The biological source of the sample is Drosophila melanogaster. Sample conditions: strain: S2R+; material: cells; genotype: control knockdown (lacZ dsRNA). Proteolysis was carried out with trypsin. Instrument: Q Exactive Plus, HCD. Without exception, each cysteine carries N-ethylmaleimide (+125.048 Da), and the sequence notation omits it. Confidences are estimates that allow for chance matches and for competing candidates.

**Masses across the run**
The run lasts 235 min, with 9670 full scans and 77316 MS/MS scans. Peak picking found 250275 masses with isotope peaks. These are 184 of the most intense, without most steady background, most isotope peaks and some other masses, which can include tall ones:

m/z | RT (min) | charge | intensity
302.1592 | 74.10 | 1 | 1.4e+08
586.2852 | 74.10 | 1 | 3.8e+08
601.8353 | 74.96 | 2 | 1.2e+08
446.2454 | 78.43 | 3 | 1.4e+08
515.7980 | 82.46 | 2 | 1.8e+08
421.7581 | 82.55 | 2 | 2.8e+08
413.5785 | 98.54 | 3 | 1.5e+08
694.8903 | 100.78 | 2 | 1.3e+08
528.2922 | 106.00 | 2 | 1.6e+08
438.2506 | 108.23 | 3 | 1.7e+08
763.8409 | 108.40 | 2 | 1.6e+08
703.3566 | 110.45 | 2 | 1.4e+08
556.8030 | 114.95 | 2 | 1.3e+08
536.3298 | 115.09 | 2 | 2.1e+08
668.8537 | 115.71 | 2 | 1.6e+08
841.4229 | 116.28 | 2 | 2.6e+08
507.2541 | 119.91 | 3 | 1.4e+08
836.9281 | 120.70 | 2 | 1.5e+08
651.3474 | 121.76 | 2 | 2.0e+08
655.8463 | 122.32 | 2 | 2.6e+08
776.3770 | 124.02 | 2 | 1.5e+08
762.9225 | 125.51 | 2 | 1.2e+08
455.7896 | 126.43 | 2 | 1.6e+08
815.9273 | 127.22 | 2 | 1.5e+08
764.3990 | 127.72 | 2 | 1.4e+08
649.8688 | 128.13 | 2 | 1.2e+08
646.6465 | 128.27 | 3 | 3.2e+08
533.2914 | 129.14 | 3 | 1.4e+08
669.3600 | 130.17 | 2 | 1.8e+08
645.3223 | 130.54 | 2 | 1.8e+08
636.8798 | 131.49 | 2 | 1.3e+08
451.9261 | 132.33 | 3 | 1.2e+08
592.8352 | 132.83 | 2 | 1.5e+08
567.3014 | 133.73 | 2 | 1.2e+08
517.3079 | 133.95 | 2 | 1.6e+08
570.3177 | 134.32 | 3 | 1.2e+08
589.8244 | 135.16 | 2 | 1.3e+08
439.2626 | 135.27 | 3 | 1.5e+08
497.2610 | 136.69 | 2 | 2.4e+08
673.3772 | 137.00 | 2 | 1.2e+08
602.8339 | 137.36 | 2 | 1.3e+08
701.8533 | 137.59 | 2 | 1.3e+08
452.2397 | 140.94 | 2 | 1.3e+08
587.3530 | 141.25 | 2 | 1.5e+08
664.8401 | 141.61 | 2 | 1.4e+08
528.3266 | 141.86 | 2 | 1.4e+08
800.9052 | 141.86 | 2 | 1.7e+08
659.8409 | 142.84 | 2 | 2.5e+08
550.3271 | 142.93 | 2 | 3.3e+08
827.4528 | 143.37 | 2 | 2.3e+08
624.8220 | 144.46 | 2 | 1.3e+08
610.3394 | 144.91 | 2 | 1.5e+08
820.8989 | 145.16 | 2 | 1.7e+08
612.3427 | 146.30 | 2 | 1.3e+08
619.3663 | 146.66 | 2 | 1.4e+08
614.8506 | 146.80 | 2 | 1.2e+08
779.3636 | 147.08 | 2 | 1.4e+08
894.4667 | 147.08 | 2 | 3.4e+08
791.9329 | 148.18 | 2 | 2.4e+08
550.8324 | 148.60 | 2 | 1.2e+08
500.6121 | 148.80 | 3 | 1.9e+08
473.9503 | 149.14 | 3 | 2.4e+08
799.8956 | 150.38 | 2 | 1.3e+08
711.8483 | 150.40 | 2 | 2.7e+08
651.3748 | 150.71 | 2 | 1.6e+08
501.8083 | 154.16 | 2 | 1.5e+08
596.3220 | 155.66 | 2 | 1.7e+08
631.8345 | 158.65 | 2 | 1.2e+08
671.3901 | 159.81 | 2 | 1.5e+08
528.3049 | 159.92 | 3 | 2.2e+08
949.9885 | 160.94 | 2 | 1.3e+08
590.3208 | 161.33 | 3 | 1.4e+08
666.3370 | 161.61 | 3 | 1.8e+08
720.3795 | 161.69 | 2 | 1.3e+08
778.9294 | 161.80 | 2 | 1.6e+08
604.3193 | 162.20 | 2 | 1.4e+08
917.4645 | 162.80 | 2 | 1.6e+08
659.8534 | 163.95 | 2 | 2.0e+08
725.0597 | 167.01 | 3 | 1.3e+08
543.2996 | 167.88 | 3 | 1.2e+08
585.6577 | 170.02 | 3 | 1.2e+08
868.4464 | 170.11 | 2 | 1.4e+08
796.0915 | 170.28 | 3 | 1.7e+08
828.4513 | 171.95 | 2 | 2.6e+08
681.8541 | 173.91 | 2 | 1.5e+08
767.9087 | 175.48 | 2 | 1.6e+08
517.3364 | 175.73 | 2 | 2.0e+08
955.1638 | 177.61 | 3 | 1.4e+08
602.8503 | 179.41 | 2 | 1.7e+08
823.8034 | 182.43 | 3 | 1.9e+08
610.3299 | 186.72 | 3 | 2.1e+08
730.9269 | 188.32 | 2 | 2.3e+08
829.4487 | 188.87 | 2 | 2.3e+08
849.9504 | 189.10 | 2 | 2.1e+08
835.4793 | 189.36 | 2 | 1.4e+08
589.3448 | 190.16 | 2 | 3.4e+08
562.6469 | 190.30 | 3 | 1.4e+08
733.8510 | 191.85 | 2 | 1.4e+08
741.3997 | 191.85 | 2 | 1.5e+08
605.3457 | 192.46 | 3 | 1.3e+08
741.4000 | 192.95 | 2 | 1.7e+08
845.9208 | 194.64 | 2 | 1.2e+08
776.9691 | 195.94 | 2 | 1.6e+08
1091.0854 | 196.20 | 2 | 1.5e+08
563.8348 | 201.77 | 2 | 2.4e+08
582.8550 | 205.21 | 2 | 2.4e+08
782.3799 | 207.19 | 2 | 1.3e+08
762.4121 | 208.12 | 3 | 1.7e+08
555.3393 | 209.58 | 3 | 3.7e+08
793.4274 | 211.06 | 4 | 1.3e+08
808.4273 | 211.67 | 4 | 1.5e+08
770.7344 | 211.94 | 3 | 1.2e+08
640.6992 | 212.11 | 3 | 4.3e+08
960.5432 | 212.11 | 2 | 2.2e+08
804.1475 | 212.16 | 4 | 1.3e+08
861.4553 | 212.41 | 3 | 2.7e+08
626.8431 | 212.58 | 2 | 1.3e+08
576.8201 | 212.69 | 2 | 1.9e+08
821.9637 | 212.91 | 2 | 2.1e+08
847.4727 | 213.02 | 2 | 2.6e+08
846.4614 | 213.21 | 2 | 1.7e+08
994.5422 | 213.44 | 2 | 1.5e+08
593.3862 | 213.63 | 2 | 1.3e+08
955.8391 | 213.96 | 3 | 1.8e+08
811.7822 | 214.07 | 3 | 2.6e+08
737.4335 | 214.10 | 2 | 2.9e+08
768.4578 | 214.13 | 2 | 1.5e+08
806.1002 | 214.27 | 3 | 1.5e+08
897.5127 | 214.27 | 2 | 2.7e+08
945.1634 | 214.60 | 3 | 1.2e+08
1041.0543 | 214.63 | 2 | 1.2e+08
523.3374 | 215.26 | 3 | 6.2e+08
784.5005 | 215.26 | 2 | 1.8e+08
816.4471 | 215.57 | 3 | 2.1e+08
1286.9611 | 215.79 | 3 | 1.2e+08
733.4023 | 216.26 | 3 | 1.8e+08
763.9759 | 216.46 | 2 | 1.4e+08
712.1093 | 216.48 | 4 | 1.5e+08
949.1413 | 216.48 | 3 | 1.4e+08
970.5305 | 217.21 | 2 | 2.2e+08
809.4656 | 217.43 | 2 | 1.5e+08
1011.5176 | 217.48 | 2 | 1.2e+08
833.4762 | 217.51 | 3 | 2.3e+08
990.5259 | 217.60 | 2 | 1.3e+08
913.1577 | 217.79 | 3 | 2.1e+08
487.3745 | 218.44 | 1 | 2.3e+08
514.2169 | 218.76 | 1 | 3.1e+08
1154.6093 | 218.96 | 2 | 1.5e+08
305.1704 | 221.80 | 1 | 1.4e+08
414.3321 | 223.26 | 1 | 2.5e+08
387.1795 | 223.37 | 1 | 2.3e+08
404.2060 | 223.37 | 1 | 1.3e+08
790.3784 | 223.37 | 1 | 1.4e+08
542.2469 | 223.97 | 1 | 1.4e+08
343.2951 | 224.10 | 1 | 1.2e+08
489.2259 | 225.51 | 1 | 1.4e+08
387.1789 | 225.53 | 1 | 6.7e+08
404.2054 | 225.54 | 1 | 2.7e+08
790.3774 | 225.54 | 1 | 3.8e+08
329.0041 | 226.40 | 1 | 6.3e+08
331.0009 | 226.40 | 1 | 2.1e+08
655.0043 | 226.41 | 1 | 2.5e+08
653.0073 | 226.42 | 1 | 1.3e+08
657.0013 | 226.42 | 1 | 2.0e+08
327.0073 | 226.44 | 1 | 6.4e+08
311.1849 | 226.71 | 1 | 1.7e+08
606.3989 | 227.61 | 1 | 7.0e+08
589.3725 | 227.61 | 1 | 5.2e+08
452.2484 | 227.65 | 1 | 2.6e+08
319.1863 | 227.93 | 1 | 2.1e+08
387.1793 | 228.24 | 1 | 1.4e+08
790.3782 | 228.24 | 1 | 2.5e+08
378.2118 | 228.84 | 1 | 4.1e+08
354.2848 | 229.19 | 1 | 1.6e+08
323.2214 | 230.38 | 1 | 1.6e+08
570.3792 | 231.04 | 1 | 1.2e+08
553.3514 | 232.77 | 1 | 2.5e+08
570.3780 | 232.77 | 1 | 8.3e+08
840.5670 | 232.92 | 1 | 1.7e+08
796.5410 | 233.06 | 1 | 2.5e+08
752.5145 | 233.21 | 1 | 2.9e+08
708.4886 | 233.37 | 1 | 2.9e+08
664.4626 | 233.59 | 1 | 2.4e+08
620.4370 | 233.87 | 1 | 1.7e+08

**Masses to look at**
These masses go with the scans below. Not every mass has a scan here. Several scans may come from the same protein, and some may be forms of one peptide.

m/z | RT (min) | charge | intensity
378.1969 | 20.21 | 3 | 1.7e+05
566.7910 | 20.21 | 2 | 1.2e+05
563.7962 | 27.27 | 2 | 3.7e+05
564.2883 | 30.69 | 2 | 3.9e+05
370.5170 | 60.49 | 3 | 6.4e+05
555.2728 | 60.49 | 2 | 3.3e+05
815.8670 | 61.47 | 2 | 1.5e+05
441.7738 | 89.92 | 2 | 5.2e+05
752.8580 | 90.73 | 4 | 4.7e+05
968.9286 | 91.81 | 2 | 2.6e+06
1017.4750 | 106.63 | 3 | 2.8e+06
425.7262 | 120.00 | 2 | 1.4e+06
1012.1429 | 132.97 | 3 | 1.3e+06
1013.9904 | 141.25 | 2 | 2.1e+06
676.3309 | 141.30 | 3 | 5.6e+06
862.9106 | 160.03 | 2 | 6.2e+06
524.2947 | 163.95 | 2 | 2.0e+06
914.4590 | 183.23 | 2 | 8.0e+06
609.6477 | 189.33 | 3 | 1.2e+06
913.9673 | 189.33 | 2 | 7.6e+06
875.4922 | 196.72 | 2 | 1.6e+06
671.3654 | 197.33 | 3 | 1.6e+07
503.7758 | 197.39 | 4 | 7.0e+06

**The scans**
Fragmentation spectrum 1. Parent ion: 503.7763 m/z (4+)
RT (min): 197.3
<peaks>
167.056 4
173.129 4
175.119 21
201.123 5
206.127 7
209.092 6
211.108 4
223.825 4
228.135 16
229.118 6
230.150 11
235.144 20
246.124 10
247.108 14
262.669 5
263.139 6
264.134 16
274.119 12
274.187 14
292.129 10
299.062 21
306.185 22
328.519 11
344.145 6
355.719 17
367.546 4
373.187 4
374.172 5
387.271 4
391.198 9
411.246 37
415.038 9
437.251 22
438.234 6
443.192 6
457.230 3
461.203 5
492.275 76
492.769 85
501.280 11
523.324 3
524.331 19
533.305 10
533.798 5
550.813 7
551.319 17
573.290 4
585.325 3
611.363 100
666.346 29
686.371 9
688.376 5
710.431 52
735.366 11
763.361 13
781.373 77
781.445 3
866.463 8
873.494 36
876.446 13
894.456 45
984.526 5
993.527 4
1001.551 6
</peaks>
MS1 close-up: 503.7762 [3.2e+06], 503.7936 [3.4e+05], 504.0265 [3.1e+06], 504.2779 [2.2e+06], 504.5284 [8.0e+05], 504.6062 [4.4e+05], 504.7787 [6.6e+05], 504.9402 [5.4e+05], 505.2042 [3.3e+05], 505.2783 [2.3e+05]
Candidate peptides:
1) EPTKLDDLVQYVSLHVR - near certain
Annotated peaks:
611.363  y5
492.769  y8-NH3^2
781.373  b7-H2O
492.275  y8-H2O^2
710.431  y6
894.456  b8-H2O
411.246  y3
873.494  y7
666.346  b6-H2O
306.185  y5^2
437.251  y7^2
175.119  y1
235.144  internal-YV-CO
524.331  y4
551.319  b5-H2O
355.719  y6^2
228.135  internal-VQ
264.134  internal-QY-CO
274.187  y2
230.150  internal-TK
501.280  y8^2
292.129  internal-QY
391.198  internal-VQY
550.813  y9^2
206.127  y3^2
263.139  internal-YV
1001.551  y8
344.145  internal-LDD
209.092  b2-H2O
229.118  internal-LD
438.234  b4-H2O
984.526  y8-NH3
262.669  y4^2
201.123  internal-SL
173.129  internal-SL-CO
993.527  b9-H2O
367.546  y9^3
457.230  internal-LDDL

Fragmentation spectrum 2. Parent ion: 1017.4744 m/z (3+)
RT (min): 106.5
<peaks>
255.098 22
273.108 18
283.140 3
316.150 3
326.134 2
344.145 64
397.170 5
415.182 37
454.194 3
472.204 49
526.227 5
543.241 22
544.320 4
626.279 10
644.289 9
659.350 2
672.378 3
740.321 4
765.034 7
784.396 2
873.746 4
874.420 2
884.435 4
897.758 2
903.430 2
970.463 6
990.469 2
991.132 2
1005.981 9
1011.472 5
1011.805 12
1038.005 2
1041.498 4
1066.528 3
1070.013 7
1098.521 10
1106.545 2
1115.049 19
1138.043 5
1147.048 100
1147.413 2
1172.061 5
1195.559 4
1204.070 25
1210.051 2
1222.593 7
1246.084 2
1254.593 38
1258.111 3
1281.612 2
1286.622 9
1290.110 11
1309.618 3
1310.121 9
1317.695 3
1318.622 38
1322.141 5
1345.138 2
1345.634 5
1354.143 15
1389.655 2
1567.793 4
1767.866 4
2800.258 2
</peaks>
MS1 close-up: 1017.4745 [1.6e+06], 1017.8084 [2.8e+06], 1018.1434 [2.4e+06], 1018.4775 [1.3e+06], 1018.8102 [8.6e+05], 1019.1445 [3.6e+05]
Candidate peptides:
1) [Acetyl]-TEAAGATNPGGAAGDAESYGKEM[Oxidation]ALQSGRPK - near certain
Annotated peaks:
1147.048  y23^2
344.145  b3
472.204  b5
1254.593  y25^2
1318.622  y27^2
415.182  b4
1204.070  y24^2
255.098  b2-H2O
543.241  b6
1115.049  y23-CH4SO^2
273.108  b2
1354.143  y28^2
1011.805  prec-NH3^3
1290.110  y26^2
626.279  b7-H2O
1098.521  y22^2
1310.121  y27-NH3^2
1005.981  y19^2
1286.622  y27-CH4SO^2
644.289  b7
1070.013  y21^2
1222.593  y25-CH4SO^2
970.463  y18^2
1011.472  prec-H2O^3
1322.141  y28-CH4SO^2
397.170  b4-H2O
1138.043  y23-H2O^2
1345.634  y28-NH3^2
1041.498  y20^2
1195.559  y24-NH3^2
1767.866  y16
740.321  b8-H2O
544.320  y5
884.435  y16^2
1567.793  y14
454.194  b5-H2O
316.150  a3
1066.528  y22-CH4SO^2
1317.695  y12
672.378  y6
1258.111  y26-CH4SO^2
283.140  internal-PGGA
1309.618  y27-H2O^2
1246.084  y25-NH3^2
1345.138  y28-H2O^2
659.350  y12^2
784.396  y14^2
1389.655  y29^2
326.134  b3-H2O
1038.005  y21-CH4SO^2

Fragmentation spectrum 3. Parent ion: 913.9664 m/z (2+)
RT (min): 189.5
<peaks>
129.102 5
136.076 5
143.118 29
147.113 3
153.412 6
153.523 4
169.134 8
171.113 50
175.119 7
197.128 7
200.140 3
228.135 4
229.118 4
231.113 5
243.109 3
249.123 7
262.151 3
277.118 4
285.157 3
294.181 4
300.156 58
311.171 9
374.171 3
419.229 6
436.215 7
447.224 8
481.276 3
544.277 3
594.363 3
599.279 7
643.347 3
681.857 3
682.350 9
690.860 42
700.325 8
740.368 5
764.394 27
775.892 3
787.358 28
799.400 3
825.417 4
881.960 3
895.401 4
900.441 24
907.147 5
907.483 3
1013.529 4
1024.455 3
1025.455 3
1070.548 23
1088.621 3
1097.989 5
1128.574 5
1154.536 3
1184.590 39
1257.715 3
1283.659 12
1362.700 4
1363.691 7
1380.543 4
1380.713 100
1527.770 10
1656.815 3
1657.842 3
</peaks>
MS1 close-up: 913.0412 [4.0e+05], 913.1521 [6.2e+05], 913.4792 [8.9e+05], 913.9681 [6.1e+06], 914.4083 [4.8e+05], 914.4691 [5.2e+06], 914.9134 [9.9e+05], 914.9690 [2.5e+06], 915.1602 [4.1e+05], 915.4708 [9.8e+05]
Candidate peptides:
1) AVEFPVNGLLSTYSSSR - near certain
Annotated peaks:
1380.713  y13
300.156  b3
171.113  b2
690.860  y13^2
1184.590  y11
143.118  a2
787.358  y7
764.394  y14^2
900.441  y8
1070.548  y10
1283.659  y12
1527.770  y14
682.350  y13-NH3^2
311.171  internal-PVN
447.224  b4
169.134  internal-PV-CO
700.325  y6
197.128  internal-PV
249.123  internal-EF-CO
175.119  y1
1363.691  y13-NH3
599.279  y5
436.215  y4
419.229  a4
136.076  imm. Y
740.368  b7-NH3
1013.529  y9
1362.700  y13-H2O
277.118  internal-EF
229.118  internal-VE
643.347  b6
681.857  y13-H2O^2
481.276  internal-PVNGL
594.363  internal-PVNGLL
544.277  b5
374.171  internal-EFP
1656.815  y15
262.151  y2
285.157  internal-NGL

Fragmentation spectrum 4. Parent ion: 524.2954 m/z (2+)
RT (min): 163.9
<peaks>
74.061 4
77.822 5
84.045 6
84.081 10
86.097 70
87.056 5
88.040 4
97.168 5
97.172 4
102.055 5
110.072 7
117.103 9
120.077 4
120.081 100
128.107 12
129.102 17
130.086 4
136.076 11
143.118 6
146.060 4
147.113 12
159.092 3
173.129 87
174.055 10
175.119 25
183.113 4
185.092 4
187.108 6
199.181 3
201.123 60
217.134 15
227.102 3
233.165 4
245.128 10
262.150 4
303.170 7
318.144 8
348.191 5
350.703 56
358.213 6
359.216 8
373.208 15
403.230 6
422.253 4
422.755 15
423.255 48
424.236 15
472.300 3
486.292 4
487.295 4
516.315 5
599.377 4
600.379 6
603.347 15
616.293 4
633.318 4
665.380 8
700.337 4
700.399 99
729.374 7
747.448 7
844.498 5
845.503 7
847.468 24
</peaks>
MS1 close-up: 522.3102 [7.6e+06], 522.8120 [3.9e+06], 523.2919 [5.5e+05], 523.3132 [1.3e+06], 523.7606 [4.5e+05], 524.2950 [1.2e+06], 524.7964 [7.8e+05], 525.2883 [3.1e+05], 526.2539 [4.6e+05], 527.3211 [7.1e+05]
Candidate peptides:
1) SLFPSLIDR - near certain
Annotated peaks:
120.081  imm. F
700.399  y6
173.129  a2
86.097  imm. L/I
201.123  b2
350.703  y6^2
175.119  y1
847.468  y7
217.134  internal-FP-CO
424.236  y7^2
603.347  y5
245.128  internal-FP
403.230  y3
358.213  internal-LFP
348.191  b3
516.315  y4
185.092  internal-PS
88.040  imm. D
183.113  b2-H2O

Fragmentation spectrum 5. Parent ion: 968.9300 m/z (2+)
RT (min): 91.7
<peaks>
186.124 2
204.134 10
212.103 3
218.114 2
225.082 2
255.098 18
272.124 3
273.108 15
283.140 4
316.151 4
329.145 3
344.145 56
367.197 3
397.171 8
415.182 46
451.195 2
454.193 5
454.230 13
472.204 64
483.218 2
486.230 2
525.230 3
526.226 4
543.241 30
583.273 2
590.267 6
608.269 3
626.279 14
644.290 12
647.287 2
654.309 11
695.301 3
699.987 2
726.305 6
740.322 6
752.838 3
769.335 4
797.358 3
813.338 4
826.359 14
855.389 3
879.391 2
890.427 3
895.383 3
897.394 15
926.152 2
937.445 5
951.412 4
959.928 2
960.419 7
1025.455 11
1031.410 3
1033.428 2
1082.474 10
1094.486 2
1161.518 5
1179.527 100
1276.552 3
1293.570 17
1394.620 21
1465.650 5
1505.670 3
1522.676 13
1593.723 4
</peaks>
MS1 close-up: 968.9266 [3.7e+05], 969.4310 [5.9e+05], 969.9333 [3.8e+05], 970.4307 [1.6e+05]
Against scan 2, this peptide measures about 1113.56 Da lighter. Shared peaks include that scan's b2, b3, b4, b5, b6 and b7. Moved by the same mass, divided by the ion's charge: that scan's y12 to 204.134 (y2 here), y14 to 454.230 (y4 here), y16 to 654.309 (y6 here), y23^2 to 590.267 (y13^2 here), y24^2 to 647.287 (y14^2 here).
Candidate peptides:
1) [Acetyl]-TEAAGATNPGGAAGDAESYGK - near certain
Annotated peaks:
1179.527  y13
472.204  b5
344.145  b3
415.182  b4
543.241  b6
1394.620  y15
255.098  b2-H2O
1293.570  y14
897.394  y9
273.108  b2
626.279  b7-H2O
826.359  y8
1522.676  y17
454.230  y4
644.290  b7
654.309  y6
1025.455  y11
1082.474  y12
204.134  y2
397.171  b4-H2O
960.419  prec-NH3^2
590.267  y13^2
740.322  b8-H2O
454.193  b5-H2O
1161.518  y13-H2O
1465.650  y16
951.412  b11-H2O
1593.723  y18
283.140  internal-PGGA
769.335  y7
316.151  a3
367.197  y3
752.838  y17-H2O^2
329.145  internal-EAAG
272.124  internal-EAA
525.230  b6-H2O
797.358  y18^2
895.383  b10-NH3
855.389  b9
1276.552  y14-NH3
212.103  internal-NP
647.287  y14^2
879.391  y9-H2O
959.928  prec-H2O^2
583.273  y5
186.124  y2-H2O

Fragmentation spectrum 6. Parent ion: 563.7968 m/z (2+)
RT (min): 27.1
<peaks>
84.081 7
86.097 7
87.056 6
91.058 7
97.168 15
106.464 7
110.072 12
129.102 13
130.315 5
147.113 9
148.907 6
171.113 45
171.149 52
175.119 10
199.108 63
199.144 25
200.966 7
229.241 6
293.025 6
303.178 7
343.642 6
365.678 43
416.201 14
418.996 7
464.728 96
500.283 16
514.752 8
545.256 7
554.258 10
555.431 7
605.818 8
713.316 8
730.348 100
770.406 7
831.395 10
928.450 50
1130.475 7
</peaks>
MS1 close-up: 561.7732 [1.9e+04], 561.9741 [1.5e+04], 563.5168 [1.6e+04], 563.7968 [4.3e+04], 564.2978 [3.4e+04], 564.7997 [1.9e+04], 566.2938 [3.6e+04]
Candidate peptides:
1) VVPTPNNGNSK - likely
Annotated peaks:
730.348  y7
464.728  y9^2
199.108  internal-PT
171.149  a2
928.450  y9
171.113  internal-PT-CO
365.678  y7^2
199.144  b2
416.201  y8^2
129.102  y1-H2O
831.395  y8
147.113  y1
713.316  y7-NH3
84.081  imm. K-NH3
87.056  imm. N

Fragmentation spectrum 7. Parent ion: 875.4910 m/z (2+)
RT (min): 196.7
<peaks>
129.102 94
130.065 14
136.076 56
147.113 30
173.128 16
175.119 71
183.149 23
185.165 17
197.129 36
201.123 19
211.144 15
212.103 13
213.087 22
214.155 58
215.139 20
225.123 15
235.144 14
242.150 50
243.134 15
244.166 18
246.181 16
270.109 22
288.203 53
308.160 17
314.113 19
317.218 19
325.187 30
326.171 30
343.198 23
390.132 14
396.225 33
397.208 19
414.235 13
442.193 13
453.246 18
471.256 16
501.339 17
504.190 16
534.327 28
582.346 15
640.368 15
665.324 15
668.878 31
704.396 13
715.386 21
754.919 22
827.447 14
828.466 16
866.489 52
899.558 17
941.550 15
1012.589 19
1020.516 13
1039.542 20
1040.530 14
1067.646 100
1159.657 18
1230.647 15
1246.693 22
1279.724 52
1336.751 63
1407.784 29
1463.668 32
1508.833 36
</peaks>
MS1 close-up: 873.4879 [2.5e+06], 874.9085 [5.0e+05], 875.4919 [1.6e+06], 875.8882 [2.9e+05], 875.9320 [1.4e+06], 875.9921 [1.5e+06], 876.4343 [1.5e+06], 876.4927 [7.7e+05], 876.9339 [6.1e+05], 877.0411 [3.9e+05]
Candidate peptides:
1) QITAGPDPAGELVALAVK - near certain
Annotated peaks:
1067.646  y11
129.102  y1-H2O
1336.751  y14
214.155  a2
1279.724  y13
866.489  prec-H2O^2
242.150  b2
1508.833  y16
197.129  internal-IT-H2O
396.225  b4-H2O
668.878  y14^2
325.187  b3-H2O
147.113  y1
326.171  b3-NH3
1407.784  y15
534.327  y11^2
343.198  b3
270.109  internal-GPD
754.919  y16^2
213.087  internal-PD
215.139  internal-IT
397.208  b4-NH3
317.218  y3
453.246  b5-H2O
501.339  y5
899.558  y9
246.181  y2
471.256  b5
665.324  b7-H2O
243.134  internal-EL
640.368  y13^2
225.123  b2-NH3
704.396  y15^2
414.235  b4

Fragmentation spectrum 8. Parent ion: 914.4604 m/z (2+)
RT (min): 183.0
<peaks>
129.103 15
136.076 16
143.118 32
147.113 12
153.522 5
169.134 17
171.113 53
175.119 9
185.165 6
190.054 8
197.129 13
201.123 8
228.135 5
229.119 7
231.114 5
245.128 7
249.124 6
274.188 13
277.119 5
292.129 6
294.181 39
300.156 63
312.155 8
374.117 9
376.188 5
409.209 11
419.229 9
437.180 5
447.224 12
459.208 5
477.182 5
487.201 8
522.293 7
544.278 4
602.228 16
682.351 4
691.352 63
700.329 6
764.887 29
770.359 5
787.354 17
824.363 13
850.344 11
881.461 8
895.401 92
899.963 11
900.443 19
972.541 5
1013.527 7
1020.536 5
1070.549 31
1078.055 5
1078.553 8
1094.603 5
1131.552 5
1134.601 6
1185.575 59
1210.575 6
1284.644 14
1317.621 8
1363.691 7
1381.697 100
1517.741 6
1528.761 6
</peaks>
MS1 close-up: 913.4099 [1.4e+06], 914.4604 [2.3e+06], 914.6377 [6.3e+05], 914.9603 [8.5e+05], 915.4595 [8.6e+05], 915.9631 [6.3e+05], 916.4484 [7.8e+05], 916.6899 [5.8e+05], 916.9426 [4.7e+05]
Compared with scan 3, this peptide measures about 0.99 Da heavier. Shared peaks include scan 3's b4, b5, y1, y6, y7, y8, y9 and y10. Moved by the same mass, divided by the ion's charge: scan 3's y11 to 1185.575, y12 to 1284.644, y13 to 1381.697, y13^2 to 691.352, y14 to 1528.761.
Candidate peptides:
1) AVEFPVN[Deamidated]GLLSTYSSSR - near certain
Annotated peaks:
1381.697  y13
691.352  y13^2
300.156  b3
1185.575  y11
171.113  b2
143.118  a2
1070.549  y10
764.887  y14^2
900.443  y8
169.134  internal-PV-CO
787.354  y7
136.076  imm. Y
1284.644  y12
197.129  internal-PV
447.224  b4
175.119  y1
419.229  a4
312.155  internal-PVN[Deamidated]
201.123  internal-LS
245.128  internal-FP
1363.691  y13-H2O
229.119  internal-VE
1013.527  y9
700.329  y6
1528.761  y14
249.124  internal-EF-CO
376.188  internal-VEF
277.119  internal-EF
544.278  b5
682.351  y13-H2O^2

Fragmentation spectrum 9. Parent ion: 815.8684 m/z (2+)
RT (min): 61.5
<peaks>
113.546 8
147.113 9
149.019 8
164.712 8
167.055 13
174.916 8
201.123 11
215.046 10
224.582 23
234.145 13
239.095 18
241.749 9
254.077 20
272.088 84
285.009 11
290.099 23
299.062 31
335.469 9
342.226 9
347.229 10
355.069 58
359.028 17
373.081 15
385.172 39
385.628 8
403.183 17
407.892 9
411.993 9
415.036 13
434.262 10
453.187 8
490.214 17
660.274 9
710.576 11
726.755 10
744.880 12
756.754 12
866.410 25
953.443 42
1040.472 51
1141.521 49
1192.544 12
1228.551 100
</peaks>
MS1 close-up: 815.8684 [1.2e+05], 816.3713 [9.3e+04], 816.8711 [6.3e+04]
Candidate peptides:
1) DSSLSTSSSSEESLSK - near certain
Annotated peaks:
1228.551  y12
272.088  b3-H2O
1040.472  y10
1141.521  y11
953.443  y9
385.172  b4-H2O
866.410  y8
290.099  b3
490.214  b5
403.183  b4
234.145  y2
201.123  internal-SL
434.262  y4
347.229  y3
147.113  y1

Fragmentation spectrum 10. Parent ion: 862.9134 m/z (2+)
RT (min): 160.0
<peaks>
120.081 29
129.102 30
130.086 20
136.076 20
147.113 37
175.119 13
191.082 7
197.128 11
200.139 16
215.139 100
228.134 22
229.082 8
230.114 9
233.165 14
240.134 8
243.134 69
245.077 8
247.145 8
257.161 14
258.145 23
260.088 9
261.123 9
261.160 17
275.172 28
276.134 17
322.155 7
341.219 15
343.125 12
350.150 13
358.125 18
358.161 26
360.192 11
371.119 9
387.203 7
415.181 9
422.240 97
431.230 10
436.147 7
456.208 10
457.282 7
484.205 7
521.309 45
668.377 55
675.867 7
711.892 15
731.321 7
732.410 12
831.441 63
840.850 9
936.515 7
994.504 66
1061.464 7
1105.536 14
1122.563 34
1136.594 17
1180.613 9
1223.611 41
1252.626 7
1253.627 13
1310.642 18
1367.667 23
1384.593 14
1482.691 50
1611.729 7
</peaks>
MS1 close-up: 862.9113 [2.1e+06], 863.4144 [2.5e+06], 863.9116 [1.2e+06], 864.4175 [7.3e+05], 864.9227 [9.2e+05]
Candidate peptides:
1) LEDGSTQYYFVFQK - near certain
Annotated peaks:
215.139  a2
422.240  y3
243.134  b2
994.504  y7
831.441  y6
668.377  y5
1482.691  y12
521.309  y4
1223.611  y9
147.113  y1
1122.563  y8
129.102  y1-H2O
120.081  imm. F
275.172  y2
358.161  b3
1367.667  y11
258.145  y2-NH3
136.076  imm. Y
130.086  y1-NH3
1310.642  y10
276.134  internal-FQ
257.161  y2-H2O
1105.536  y8-NH3
230.114  internal-TQ
260.088  internal-DGS
415.181  b4
247.145  internal-FV
245.077  internal-ED
1611.729  y13
731.321  b7
484.205  b5-H2O

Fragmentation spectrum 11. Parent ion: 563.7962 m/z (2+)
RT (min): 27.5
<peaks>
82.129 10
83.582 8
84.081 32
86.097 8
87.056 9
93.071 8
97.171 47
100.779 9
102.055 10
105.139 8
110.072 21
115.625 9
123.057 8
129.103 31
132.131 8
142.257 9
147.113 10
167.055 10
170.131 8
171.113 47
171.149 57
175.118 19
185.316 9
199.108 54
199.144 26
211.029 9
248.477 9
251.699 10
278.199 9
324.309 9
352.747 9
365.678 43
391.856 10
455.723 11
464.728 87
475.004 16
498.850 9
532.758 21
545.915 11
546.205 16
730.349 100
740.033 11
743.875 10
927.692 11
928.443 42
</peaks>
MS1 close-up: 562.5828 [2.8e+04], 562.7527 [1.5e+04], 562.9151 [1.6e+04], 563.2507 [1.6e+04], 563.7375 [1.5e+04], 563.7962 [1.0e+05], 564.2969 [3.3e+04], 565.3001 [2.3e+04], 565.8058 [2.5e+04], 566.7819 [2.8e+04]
Candidate peptides:
1) VVPTPNNGNSK - toss-up
Annotated peaks:
730.349  y7
464.728  y9^2
171.149  a2
199.108  internal-PT
171.113  internal-PT-CO
365.678  y7^2
928.443  y9
84.081  imm. K-NH3
129.103  y1-H2O
199.144  b2
455.723  y9-H2O^2
147.113  y1
87.056  imm. N

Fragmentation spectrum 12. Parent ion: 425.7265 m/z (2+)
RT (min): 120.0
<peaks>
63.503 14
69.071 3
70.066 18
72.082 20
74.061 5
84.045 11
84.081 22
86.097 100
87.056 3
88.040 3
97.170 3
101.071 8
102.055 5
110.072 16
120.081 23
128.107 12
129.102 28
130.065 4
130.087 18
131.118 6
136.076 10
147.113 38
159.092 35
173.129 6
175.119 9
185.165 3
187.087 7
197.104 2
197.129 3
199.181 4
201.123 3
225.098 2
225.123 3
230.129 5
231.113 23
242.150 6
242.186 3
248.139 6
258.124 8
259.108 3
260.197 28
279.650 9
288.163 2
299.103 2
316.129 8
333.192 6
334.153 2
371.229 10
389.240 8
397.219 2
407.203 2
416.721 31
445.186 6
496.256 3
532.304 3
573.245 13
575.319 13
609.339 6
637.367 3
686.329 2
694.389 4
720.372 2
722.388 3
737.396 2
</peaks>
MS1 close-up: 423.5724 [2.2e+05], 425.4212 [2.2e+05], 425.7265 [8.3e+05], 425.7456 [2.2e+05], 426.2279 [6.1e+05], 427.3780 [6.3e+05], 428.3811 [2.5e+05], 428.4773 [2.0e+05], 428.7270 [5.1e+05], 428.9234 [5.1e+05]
Candidate peptides:
1) QFLESAR - long shot
2) SM[Oxidation]ARELK - long shot
Annotated peaks under the best match:
86.097  imm. L/I
416.721  prec-H2O^2
120.081  imm. F
575.319  y5
84.045  imm. E-H2O
279.650  y5-NH3^2
175.119  y1
101.071  a1
258.124  b2-H2O
248.139  a2
333.192  y3
102.055  imm. E
259.108  b2-NH3
722.388  y6
288.163  y5^2

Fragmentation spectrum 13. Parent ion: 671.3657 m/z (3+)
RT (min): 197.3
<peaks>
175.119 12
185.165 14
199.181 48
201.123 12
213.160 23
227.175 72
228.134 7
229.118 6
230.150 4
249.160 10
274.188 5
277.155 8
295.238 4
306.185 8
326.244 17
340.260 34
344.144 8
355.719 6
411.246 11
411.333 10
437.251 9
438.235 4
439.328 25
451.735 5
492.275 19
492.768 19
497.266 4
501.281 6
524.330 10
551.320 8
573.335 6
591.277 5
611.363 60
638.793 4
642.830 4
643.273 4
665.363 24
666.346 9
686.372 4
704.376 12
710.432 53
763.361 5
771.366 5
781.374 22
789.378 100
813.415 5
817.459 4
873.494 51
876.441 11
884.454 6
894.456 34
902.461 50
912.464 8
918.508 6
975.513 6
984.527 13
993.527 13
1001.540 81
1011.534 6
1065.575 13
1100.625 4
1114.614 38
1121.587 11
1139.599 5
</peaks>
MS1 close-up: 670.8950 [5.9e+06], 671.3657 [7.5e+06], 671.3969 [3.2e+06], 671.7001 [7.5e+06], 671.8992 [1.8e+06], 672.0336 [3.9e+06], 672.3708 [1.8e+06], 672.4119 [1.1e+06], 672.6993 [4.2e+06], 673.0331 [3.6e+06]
The same neutral mass as scan 1, at another charge and at about the same time. The peaks in common include that scan's y4, y5, y5^2, y6, y6^2, y7, y7^2 and y8^2.
Candidate peptides:
1) EPTKLDDLVQYVSLHVR - near certain
Annotated peaks:
611.363  y5
710.432  y6
873.494  y7
894.456  b8-H2O
665.363  prec-H2O^3
213.160  internal-LV
781.374  b7-H2O
492.275  y8-H2O^2
492.768  y8-NH3^2
185.165  internal-LV-CO
984.527  y8-NH3
993.527  b9-H2O
201.123  internal-SL
175.119  y1
1121.587  b10-H2O
411.246  y3
524.330  y4
437.251  y7^2
666.346  b6-H2O
551.320  b5-H2O
344.144  internal-LDD
912.464  b8
306.185  y5^2
228.134  internal-VQ
1011.534  b9
229.118  internal-LD
355.719  y6^2
501.281  y8^2
274.188  y2
1139.599  b10
230.150  internal-TK
642.830  b11-H2O^2
497.266  b9-H2O^2
438.235  b4-H2O
1100.625  y9
Likely interfering peptide: LLIVIPTWEEK (2+), giving b2 227.175, b3 340.260, b4 439.328, y4 591.277, y6 789.378, y7 902.461, y9 1114.614

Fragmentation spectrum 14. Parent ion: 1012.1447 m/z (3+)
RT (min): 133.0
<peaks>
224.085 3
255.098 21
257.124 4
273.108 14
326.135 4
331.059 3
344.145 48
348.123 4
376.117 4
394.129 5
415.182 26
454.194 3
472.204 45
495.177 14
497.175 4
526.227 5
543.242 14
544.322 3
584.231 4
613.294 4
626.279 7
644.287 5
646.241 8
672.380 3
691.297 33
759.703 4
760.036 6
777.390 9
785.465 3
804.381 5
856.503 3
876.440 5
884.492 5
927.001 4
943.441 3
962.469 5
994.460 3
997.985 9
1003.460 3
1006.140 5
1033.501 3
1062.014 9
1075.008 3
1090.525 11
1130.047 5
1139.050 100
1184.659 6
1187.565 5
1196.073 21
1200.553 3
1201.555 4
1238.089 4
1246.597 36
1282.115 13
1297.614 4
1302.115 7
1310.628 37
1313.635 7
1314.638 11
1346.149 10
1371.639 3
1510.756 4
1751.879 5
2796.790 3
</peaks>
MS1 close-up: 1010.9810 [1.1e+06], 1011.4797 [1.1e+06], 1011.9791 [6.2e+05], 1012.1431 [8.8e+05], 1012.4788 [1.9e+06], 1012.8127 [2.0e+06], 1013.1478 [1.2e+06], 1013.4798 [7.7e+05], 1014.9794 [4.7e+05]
Relative to scan 2, the neutral mass is about 15.99 Da lighter. Recurring here: that scan's b2, b3, b4, b5, b6, b7, y5 and y6. Moved by the same mass, divided by the ion's charge: that scan's y16 to 1751.879, y16^2 to 876.440, y18^2 to 962.469, y19^2 to 997.985, y20^2 to 1033.501.
Candidate peptides:
1) [Acetyl]-TEAAGATNPGGAAGDAESYGKEMALQSGRPK - near certain
Annotated peaks:
1139.050  y23^2
344.145  b3
472.204  b5
1310.628  y27^2
1246.597  y25^2
415.182  b4
255.098  b2-H2O
1196.073  y24^2
273.108  b2
543.242  b6
1282.115  y26^2
1090.525  y22^2
1346.149  y28^2
997.985  y19^2
1062.014  y21^2
626.279  b7-H2O
1302.115  y27-NH3^2
644.287  b7
962.469  y18^2
1130.047  y23-H2O^2
1006.140  prec-H2O^3
1751.879  y16
1187.565  y24-NH3^2
876.440  y16^2
257.124  internal-GGAA
1238.089  y25-NH3^2
326.135  b3-H2O
785.465  y7
856.503  y8
544.322  y5
1033.501  y20^2
454.194  b5-H2O
672.380  y6

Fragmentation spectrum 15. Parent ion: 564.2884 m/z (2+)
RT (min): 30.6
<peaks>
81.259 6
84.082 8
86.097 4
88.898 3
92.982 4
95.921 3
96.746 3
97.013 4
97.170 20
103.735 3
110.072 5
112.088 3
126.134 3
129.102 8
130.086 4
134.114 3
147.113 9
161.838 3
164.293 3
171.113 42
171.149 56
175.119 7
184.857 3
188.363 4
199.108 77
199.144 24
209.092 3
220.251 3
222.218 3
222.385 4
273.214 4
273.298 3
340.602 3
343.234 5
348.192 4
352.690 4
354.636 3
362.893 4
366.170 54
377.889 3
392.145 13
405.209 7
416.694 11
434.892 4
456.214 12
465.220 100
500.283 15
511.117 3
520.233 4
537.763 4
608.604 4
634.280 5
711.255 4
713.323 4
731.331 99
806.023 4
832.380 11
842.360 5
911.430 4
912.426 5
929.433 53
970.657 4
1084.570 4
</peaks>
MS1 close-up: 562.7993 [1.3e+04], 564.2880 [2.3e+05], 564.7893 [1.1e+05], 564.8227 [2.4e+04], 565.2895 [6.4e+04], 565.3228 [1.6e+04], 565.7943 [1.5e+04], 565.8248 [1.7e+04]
Candidate peptides:
1) VVPTPNN[Deamidated]GNSK - near certain
Annotated peaks:
465.220  y9^2
731.331  y7
199.108  internal-PT
171.149  a2
366.170  y7^2
929.433  y9
171.113  internal-PT-CO
199.144  b2
456.214  y9-H2O^2
416.694  y8^2
832.380  y8
147.113  y1
84.082  imm. K-NH3
129.102  y1-H2O
405.209  y4
634.280  y6
912.426  y9-H2O iso1
130.086  y1-NH3
911.430  y9-H2O
520.233  y5
348.192  y3
713.323  y7-H2O

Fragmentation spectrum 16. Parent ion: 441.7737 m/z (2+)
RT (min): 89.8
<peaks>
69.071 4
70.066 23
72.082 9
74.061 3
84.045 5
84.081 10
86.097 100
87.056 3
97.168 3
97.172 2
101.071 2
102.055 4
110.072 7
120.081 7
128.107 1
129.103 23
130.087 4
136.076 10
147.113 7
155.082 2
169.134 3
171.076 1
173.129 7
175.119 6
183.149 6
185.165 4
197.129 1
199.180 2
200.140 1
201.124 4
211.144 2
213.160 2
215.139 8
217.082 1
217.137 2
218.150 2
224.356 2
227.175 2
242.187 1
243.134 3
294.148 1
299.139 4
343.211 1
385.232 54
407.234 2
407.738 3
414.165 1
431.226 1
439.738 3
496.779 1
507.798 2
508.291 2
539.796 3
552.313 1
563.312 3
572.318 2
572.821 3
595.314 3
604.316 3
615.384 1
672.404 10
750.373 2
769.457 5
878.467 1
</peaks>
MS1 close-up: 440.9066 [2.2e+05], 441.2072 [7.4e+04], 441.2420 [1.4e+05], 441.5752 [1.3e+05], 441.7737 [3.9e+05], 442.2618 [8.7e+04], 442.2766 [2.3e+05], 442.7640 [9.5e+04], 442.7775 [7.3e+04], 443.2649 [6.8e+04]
Candidate peptides:
1) LPGANVLAK - near certain
Annotated peaks:
86.097  imm. L/I
385.232  y8^2
129.103  y1-H2O
70.066  imm. P
84.081  imm. K-NH3
672.404  y7
72.082  imm. V
147.113  y1
183.149  a2
769.457  y8
130.087  y1-NH3
201.124  y2-NH3
185.165  internal-VL-CO
87.056  imm. N
211.144  b2
218.150  y2
155.082  internal-PG
213.160  internal-VL
552.313  b6
615.384  y6
200.140  y2-H2O

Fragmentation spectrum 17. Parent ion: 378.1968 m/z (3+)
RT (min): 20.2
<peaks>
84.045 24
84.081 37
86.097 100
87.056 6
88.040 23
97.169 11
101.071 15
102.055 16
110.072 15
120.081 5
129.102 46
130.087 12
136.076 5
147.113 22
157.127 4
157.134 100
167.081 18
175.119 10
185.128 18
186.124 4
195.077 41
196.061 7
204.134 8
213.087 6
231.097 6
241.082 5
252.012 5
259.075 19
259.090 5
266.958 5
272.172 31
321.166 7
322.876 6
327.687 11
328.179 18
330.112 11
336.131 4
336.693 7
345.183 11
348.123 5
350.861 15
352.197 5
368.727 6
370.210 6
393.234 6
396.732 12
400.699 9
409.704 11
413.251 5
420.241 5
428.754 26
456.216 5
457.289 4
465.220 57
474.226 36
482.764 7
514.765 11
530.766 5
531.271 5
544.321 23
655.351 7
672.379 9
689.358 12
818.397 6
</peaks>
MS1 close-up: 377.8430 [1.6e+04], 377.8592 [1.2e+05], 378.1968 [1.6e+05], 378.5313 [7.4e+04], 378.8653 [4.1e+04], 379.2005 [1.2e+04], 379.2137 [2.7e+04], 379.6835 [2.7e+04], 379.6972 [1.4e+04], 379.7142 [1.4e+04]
Candidate peptides:
1) EM[Oxidation]ALQSGRPK - near certain
Annotated peaks:
86.097  imm. L/I
129.102  y1-H2O
84.081  imm. K-NH3
428.754  y8^2
84.045  imm. E-H2O
544.321  y5
147.113  y1
259.075  b2-H2O
328.179  y6-NH3^2
102.055  a1
101.071  imm. Q
130.087  y1-NH3
327.687  y6-H2O^2
330.112  b3-H2O
672.379  y6
336.693  y6^2
655.351  y6-NH3
213.087  b2-CH4SO
393.234  y7^2
420.241  y8-NH3^2
348.123  b3
457.289  y4

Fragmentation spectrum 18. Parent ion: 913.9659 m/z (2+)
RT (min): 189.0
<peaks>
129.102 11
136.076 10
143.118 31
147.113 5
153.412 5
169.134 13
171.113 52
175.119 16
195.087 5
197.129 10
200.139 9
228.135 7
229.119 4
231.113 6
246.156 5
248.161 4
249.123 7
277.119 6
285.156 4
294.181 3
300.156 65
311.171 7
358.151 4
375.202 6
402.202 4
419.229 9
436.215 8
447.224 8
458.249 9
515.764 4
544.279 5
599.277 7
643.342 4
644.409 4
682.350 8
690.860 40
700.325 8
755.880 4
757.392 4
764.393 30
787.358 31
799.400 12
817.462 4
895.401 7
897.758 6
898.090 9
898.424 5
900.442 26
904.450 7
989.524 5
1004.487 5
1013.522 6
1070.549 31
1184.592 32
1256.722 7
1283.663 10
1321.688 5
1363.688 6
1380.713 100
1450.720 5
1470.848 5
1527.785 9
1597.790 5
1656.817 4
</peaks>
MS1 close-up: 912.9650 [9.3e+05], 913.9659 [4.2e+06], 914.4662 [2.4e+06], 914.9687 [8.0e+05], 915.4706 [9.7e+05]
The same precursor as scan 3 and at about the same time. Shared peaks include scan 3's y10, y11, y12, y13, y13^2, y14, y14^2 and y15.
Candidate peptides:
1) AVEFPVNGLLSTYSSSR - near certain
Annotated peaks:
1380.713  y13
300.156  b3
171.113  b2
690.860  y13^2
1184.592  y11
787.358  y7
143.118  a2
1070.549  y10
764.393  y14^2
900.442  y8
175.119  y1
169.134  internal-PV-CO
197.129  internal-PV
1283.663  y12
136.076  imm. Y
419.229  a4
1527.785  y14
700.325  y6
682.350  y13-NH3^2
436.215  y4
447.224  b4
311.171  internal-PVN
599.277  y5
249.123  internal-EF-CO
1363.688  y13-NH3
277.119  internal-EF
1013.522  y9
544.279  b5
1656.817  y15
229.119  internal-VE
643.342  b6
285.156  internal-NGL
757.392  b7
755.880  y14-NH3^2

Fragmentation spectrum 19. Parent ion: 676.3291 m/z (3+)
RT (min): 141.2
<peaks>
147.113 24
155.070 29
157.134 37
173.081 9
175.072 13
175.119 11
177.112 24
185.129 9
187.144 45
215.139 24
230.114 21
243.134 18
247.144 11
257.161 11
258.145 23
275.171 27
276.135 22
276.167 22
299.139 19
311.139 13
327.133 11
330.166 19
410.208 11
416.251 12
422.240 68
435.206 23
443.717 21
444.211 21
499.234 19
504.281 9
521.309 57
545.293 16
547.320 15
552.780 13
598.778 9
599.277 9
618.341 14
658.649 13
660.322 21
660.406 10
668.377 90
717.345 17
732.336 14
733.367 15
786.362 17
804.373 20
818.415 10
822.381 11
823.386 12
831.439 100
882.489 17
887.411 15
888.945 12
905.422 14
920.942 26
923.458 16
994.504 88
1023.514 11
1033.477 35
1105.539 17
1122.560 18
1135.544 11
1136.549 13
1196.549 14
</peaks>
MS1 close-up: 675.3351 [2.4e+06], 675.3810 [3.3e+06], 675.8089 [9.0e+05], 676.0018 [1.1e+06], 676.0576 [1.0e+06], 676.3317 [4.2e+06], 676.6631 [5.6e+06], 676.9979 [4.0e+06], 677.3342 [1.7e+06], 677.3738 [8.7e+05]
Compared with scan 10, the neutral mass is about 302.15 Da heavier. Recurring here: that scan's y1, y2, y3, y4, y5, y6, y7 and y8. Shifted by that mass: scan 10's b2 to 545.293 (b5 here), b3 to 660.322 (b6 here), b4 to 717.345 (b7 here), b7 to 1033.477 (b10 here).
Candidate peptides:
1) SSKLEDGSTQYYFVFQK - near certain
Annotated peaks:
831.439  y6
668.377  y5
994.504  y7
422.240  y3
521.309  y4
1033.477  b10
275.171  y2
215.139  internal-LE-CO
147.113  y1
258.145  y2-NH3
276.135  internal-FQ
660.322  b6
230.114  internal-TQ
444.211  b9-H2O^2
804.373  b8
299.139  internal-YY-CO
243.134  internal-LE
1122.560  y8
786.362  b8-H2O
717.345  b7
1105.539  y8-NH3
545.293  b5
887.411  b9-H2O
905.422  b9
1196.549  b11
311.139  internal-YF
175.072  b2
416.251  b4
410.208  internal-YFV
327.133  internal-YY
257.161  y2-H2O
247.144  internal-FV
599.277  b11^2 iso1
504.281  y4-NH3
598.778  b11^2

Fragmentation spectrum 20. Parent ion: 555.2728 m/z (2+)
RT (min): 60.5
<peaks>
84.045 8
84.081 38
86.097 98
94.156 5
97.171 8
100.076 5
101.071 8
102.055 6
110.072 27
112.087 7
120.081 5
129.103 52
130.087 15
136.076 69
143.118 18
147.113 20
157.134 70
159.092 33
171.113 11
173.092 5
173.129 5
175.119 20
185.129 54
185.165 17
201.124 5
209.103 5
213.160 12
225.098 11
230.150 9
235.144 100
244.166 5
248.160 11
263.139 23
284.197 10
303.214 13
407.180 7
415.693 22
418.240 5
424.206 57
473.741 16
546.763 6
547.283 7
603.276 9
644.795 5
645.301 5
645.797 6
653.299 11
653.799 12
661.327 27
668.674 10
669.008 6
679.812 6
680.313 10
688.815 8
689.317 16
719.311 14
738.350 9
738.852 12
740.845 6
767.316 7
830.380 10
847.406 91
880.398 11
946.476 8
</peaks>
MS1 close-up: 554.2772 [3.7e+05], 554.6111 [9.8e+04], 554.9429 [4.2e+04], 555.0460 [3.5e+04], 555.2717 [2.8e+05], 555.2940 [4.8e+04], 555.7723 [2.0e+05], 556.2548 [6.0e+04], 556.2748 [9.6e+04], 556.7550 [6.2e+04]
Candidate peptides:
1) YVWNEDRK - near certain
Annotated peaks:
235.144  a2
847.406  y6
136.076  imm. Y
424.206  y6^2
129.103  y1-H2O
84.081  imm. K-NH3
159.092  imm. W
661.327  y5
263.139  b2
415.693  y6-NH3^2
147.113  y1
473.741  y7^2
130.087  y1-NH3
303.214  y2
830.380  y6-NH3
84.045  imm. E-H2O
946.476  y7
112.087  imm. R-NH3
547.283  y4
546.763  prec-NH3^2
102.055  imm. E
418.240  y3

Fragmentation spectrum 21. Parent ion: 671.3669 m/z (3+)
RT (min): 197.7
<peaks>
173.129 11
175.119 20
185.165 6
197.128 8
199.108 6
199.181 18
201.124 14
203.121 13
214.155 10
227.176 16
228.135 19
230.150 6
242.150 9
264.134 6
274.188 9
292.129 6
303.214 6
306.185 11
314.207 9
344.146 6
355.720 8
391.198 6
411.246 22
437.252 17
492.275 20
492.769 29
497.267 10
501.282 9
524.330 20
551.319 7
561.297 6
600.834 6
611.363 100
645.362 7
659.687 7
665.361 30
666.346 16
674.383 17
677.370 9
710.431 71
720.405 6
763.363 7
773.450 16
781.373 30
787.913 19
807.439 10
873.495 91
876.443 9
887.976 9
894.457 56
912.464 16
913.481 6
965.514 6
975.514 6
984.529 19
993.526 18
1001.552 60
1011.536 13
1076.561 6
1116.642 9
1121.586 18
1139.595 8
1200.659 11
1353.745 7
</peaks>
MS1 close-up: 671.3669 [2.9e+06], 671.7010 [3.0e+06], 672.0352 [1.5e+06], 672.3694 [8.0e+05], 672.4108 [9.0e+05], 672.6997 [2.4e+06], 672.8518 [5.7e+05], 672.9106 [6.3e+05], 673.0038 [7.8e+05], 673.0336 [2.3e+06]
The same neutral mass as scan 1, in a different charge state and at about the same time. Recurring here: scan 1's y5, y5^2, y6, y6^2, y7, y7^2, y8 and y8^2.
Candidate peptides:
1) EPTKLDDLVQYVSLHVR - near certain
Annotated peaks:
611.363  y5
873.495  y7
710.431  y6
1001.552  y8
894.457  b8-H2O
665.361  prec-H2O^3
781.373  b7-H2O
492.769  y8-NH3^2
411.246  y3
492.275  y8-H2O^2
175.119  y1
524.330  y4
984.529  y8-NH3
228.135  internal-VQ
993.526  b9-H2O
1121.586  b10-H2O
437.252  y7^2
666.346  b6-H2O
912.464  b8
201.124  internal-SL
1011.536  b9
306.185  y5^2
173.129  internal-SL-CO
497.267  b9-H2O^2
501.282  y8^2
274.188  y2
1139.595  b10
355.720  y6^2
551.319  b5-H2O
391.198  internal-VQY
344.146  internal-LDD
230.150  internal-TK
199.108  a2
561.297  b10-H2O^2
264.134  internal-QY-CO
292.129  internal-QY

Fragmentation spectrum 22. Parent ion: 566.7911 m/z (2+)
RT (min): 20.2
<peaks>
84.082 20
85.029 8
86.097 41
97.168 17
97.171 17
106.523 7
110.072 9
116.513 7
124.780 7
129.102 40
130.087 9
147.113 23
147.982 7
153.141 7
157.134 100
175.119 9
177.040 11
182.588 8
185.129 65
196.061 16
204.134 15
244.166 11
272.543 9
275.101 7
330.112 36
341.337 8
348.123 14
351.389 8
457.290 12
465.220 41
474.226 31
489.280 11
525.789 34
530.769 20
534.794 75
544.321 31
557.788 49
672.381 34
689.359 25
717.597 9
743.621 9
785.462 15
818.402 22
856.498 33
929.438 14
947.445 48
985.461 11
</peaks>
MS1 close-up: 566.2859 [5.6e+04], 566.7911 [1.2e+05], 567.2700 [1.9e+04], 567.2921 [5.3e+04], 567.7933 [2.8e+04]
The same neutral mass as scan 17, at another charge and at about the same time. The peaks in common include scan 17's b3, y1, y4, y5 and y6.
Candidate peptides:
1) EM[Oxidation]ALQSGRPK - near certain
Annotated peaks:
534.794  prec-CH4SO^2
557.788  prec-H2O^2
86.097  imm. L/I
129.102  y1-H2O
330.112  b3-H2O
672.381  y6
856.498  y8
544.321  y5
147.113  y1
84.082  imm. K-NH3
785.462  y7
348.123  b3
457.290  y4
244.166  y2
130.087  y1-NH3
Likely interfering peptide: AIEEAEREGK (2+), giving b2 185.129, y2 204.134, y4 489.280, y6 689.359, y7 818.402, y8 947.445, b9 985.461

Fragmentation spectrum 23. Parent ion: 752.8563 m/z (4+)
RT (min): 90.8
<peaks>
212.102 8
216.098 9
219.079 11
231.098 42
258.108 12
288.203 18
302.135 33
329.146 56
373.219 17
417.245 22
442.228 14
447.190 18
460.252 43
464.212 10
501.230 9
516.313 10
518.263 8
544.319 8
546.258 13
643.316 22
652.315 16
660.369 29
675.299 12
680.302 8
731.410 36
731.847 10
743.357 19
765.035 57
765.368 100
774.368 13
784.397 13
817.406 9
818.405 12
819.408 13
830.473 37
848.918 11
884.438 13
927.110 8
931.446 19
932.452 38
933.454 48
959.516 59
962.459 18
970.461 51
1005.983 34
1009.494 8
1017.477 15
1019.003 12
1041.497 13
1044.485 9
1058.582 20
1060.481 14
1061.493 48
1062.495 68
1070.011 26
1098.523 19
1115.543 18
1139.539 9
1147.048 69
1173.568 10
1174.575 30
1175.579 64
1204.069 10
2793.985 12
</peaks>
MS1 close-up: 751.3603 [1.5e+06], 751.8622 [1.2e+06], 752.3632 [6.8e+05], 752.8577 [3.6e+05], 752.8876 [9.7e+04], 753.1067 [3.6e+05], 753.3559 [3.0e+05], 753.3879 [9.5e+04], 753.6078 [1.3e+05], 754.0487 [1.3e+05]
Relative to scan 2, this peptide measures about 42.01 Da lighter. The peaks in common include that scan's y16^2, y18^2, y19^2, y20^2, y21^2, y22^2, y23^2 and y24^2. Shifted by that mass: scan 2's b2 to 231.098, b3 to 302.135, b6 to 501.230.
Candidate peptides:
1) TEAAGATNPGGAAGDAESYGKEM[Oxidation]ALQSGRPK - very likely
Annotated peaks:
765.368  y23^3 iso1
1147.048  y23^2
765.035  y23^3
970.461  y18^2
1061.493  y21-NH3^2
231.098  b2
1005.983  y19^2
302.135  b3
1070.011  y21^2
1098.523  y22^2
1115.543  y10-NH3
1041.497  y20^2
884.438  y16^2
784.397  y14^2
848.918  y15^2
1204.069  y24^2
501.230  b6
212.102  internal-PGG
1009.494  y20-CH4SO^2
544.319  y5
Likely interfering peptide: AEQLENDDAVEIR (2+), giving y2 288.203, b3 329.146, y3 417.245, b4 442.228, y4 516.313, y7 817.406, y8 931.446, y10 1173.568

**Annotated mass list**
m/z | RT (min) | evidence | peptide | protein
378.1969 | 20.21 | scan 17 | EM[Oxidation]ALQSGRPK | BcDNA.GH06032 (Q9Y139)
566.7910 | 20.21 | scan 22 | EM[Oxidation]ALQSGRPK | BcDNA.GH06032 (Q9Y139)
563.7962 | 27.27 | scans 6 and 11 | VVPTPNNGNSK (uncertain) | BcDNA.GH06032 (Q9Y139), if the peptide is right
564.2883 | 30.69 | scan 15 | VVPTPNN[Deamidated]GNSK | BcDNA.GH06032 (Q9Y139)
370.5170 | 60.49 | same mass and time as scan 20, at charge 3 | YVWNEDRK | BcDNA.GH06032 (Q9Y139)
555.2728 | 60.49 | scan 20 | YVWNEDRK | BcDNA.GH06032 (Q9Y139)
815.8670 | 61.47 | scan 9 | DSSLSTSSSSEESLSK | RE18169p (Q9VR57)
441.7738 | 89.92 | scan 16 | LPGANVLAK | BcDNA.GH06032 (Q9Y139)
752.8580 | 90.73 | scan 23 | TEAAGATNPGGAAGDAESYGKEM[Oxidation]ALQSGRPK | BcDNA.GH06032 (Q9Y139)
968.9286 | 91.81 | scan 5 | [Acetyl]-TEAAGATNPGGAAGDAESYGK | BcDNA.GH06032 (Q9Y139)
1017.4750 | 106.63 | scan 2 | [Acetyl]-TEAAGATNPGGAAGDAESYGKEM[Oxidation]ALQSGRPK | BcDNA.GH06032 (Q9Y139)
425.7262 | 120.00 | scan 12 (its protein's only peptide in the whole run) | QFLESAR (only a guess) | mfas-RK, if the peptide is right (rests on one peptide)
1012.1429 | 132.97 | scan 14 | [Acetyl]-TEAAGATNPGGAAGDAESYGKEMALQSGRPK | BcDNA.GH06032 (Q9Y139)
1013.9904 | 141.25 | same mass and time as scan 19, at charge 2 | SSKLEDGSTQYYFVFQK | BcDNA.GH06032 (Q9Y139)
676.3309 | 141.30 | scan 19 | SSKLEDGSTQYYFVFQK | BcDNA.GH06032 (Q9Y139)
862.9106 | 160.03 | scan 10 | LEDGSTQYYFVFQK | BcDNA.GH06032 (Q9Y139)
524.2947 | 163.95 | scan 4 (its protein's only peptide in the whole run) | SLFPSLIDR | ksh (rests on one peptide)
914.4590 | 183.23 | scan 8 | AVEFPVN[Deamidated]GLLSTYSSSR | BcDNA.GH06032 (Q9Y139)
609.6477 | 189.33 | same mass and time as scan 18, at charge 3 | AVEFPVNGLLSTYSSSR | BcDNA.GH06032 (Q9Y139)
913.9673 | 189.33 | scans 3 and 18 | AVEFPVNGLLSTYSSSR | BcDNA.GH06032 (Q9Y139)
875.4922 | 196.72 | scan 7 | QITAGPDPAGELVALAVK | RE18169p (Q9VR57)
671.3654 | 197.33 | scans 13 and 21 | EPTKLDDLVQYVSLHVR | BcDNA.GH06032 (Q9Y139)
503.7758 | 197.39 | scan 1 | EPTKLDDLVQYVSLHVR | BcDNA.GH06032 (Q9Y139)

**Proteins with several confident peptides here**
- Scans 1, 2, 3, 5, 8, 10, 13, 14, 15, 16, 17, 18, 19, 20, 21, 22 and 23: 10 peptides of BcDNA.GH06032 (BcDNA.GH06032, Q9Y139). These scans cover residues 2-49, 142-161, 167-183, 186-193 and 197-213 of its 1225 residues. Scans 6 and 11 may belong here too.
- Scans 7 and 9: 2 peptides of RE18169p (Dmel\CG12576, Q9VR57). These scans cover residues 247-262 and 282-299 of its 369 residues.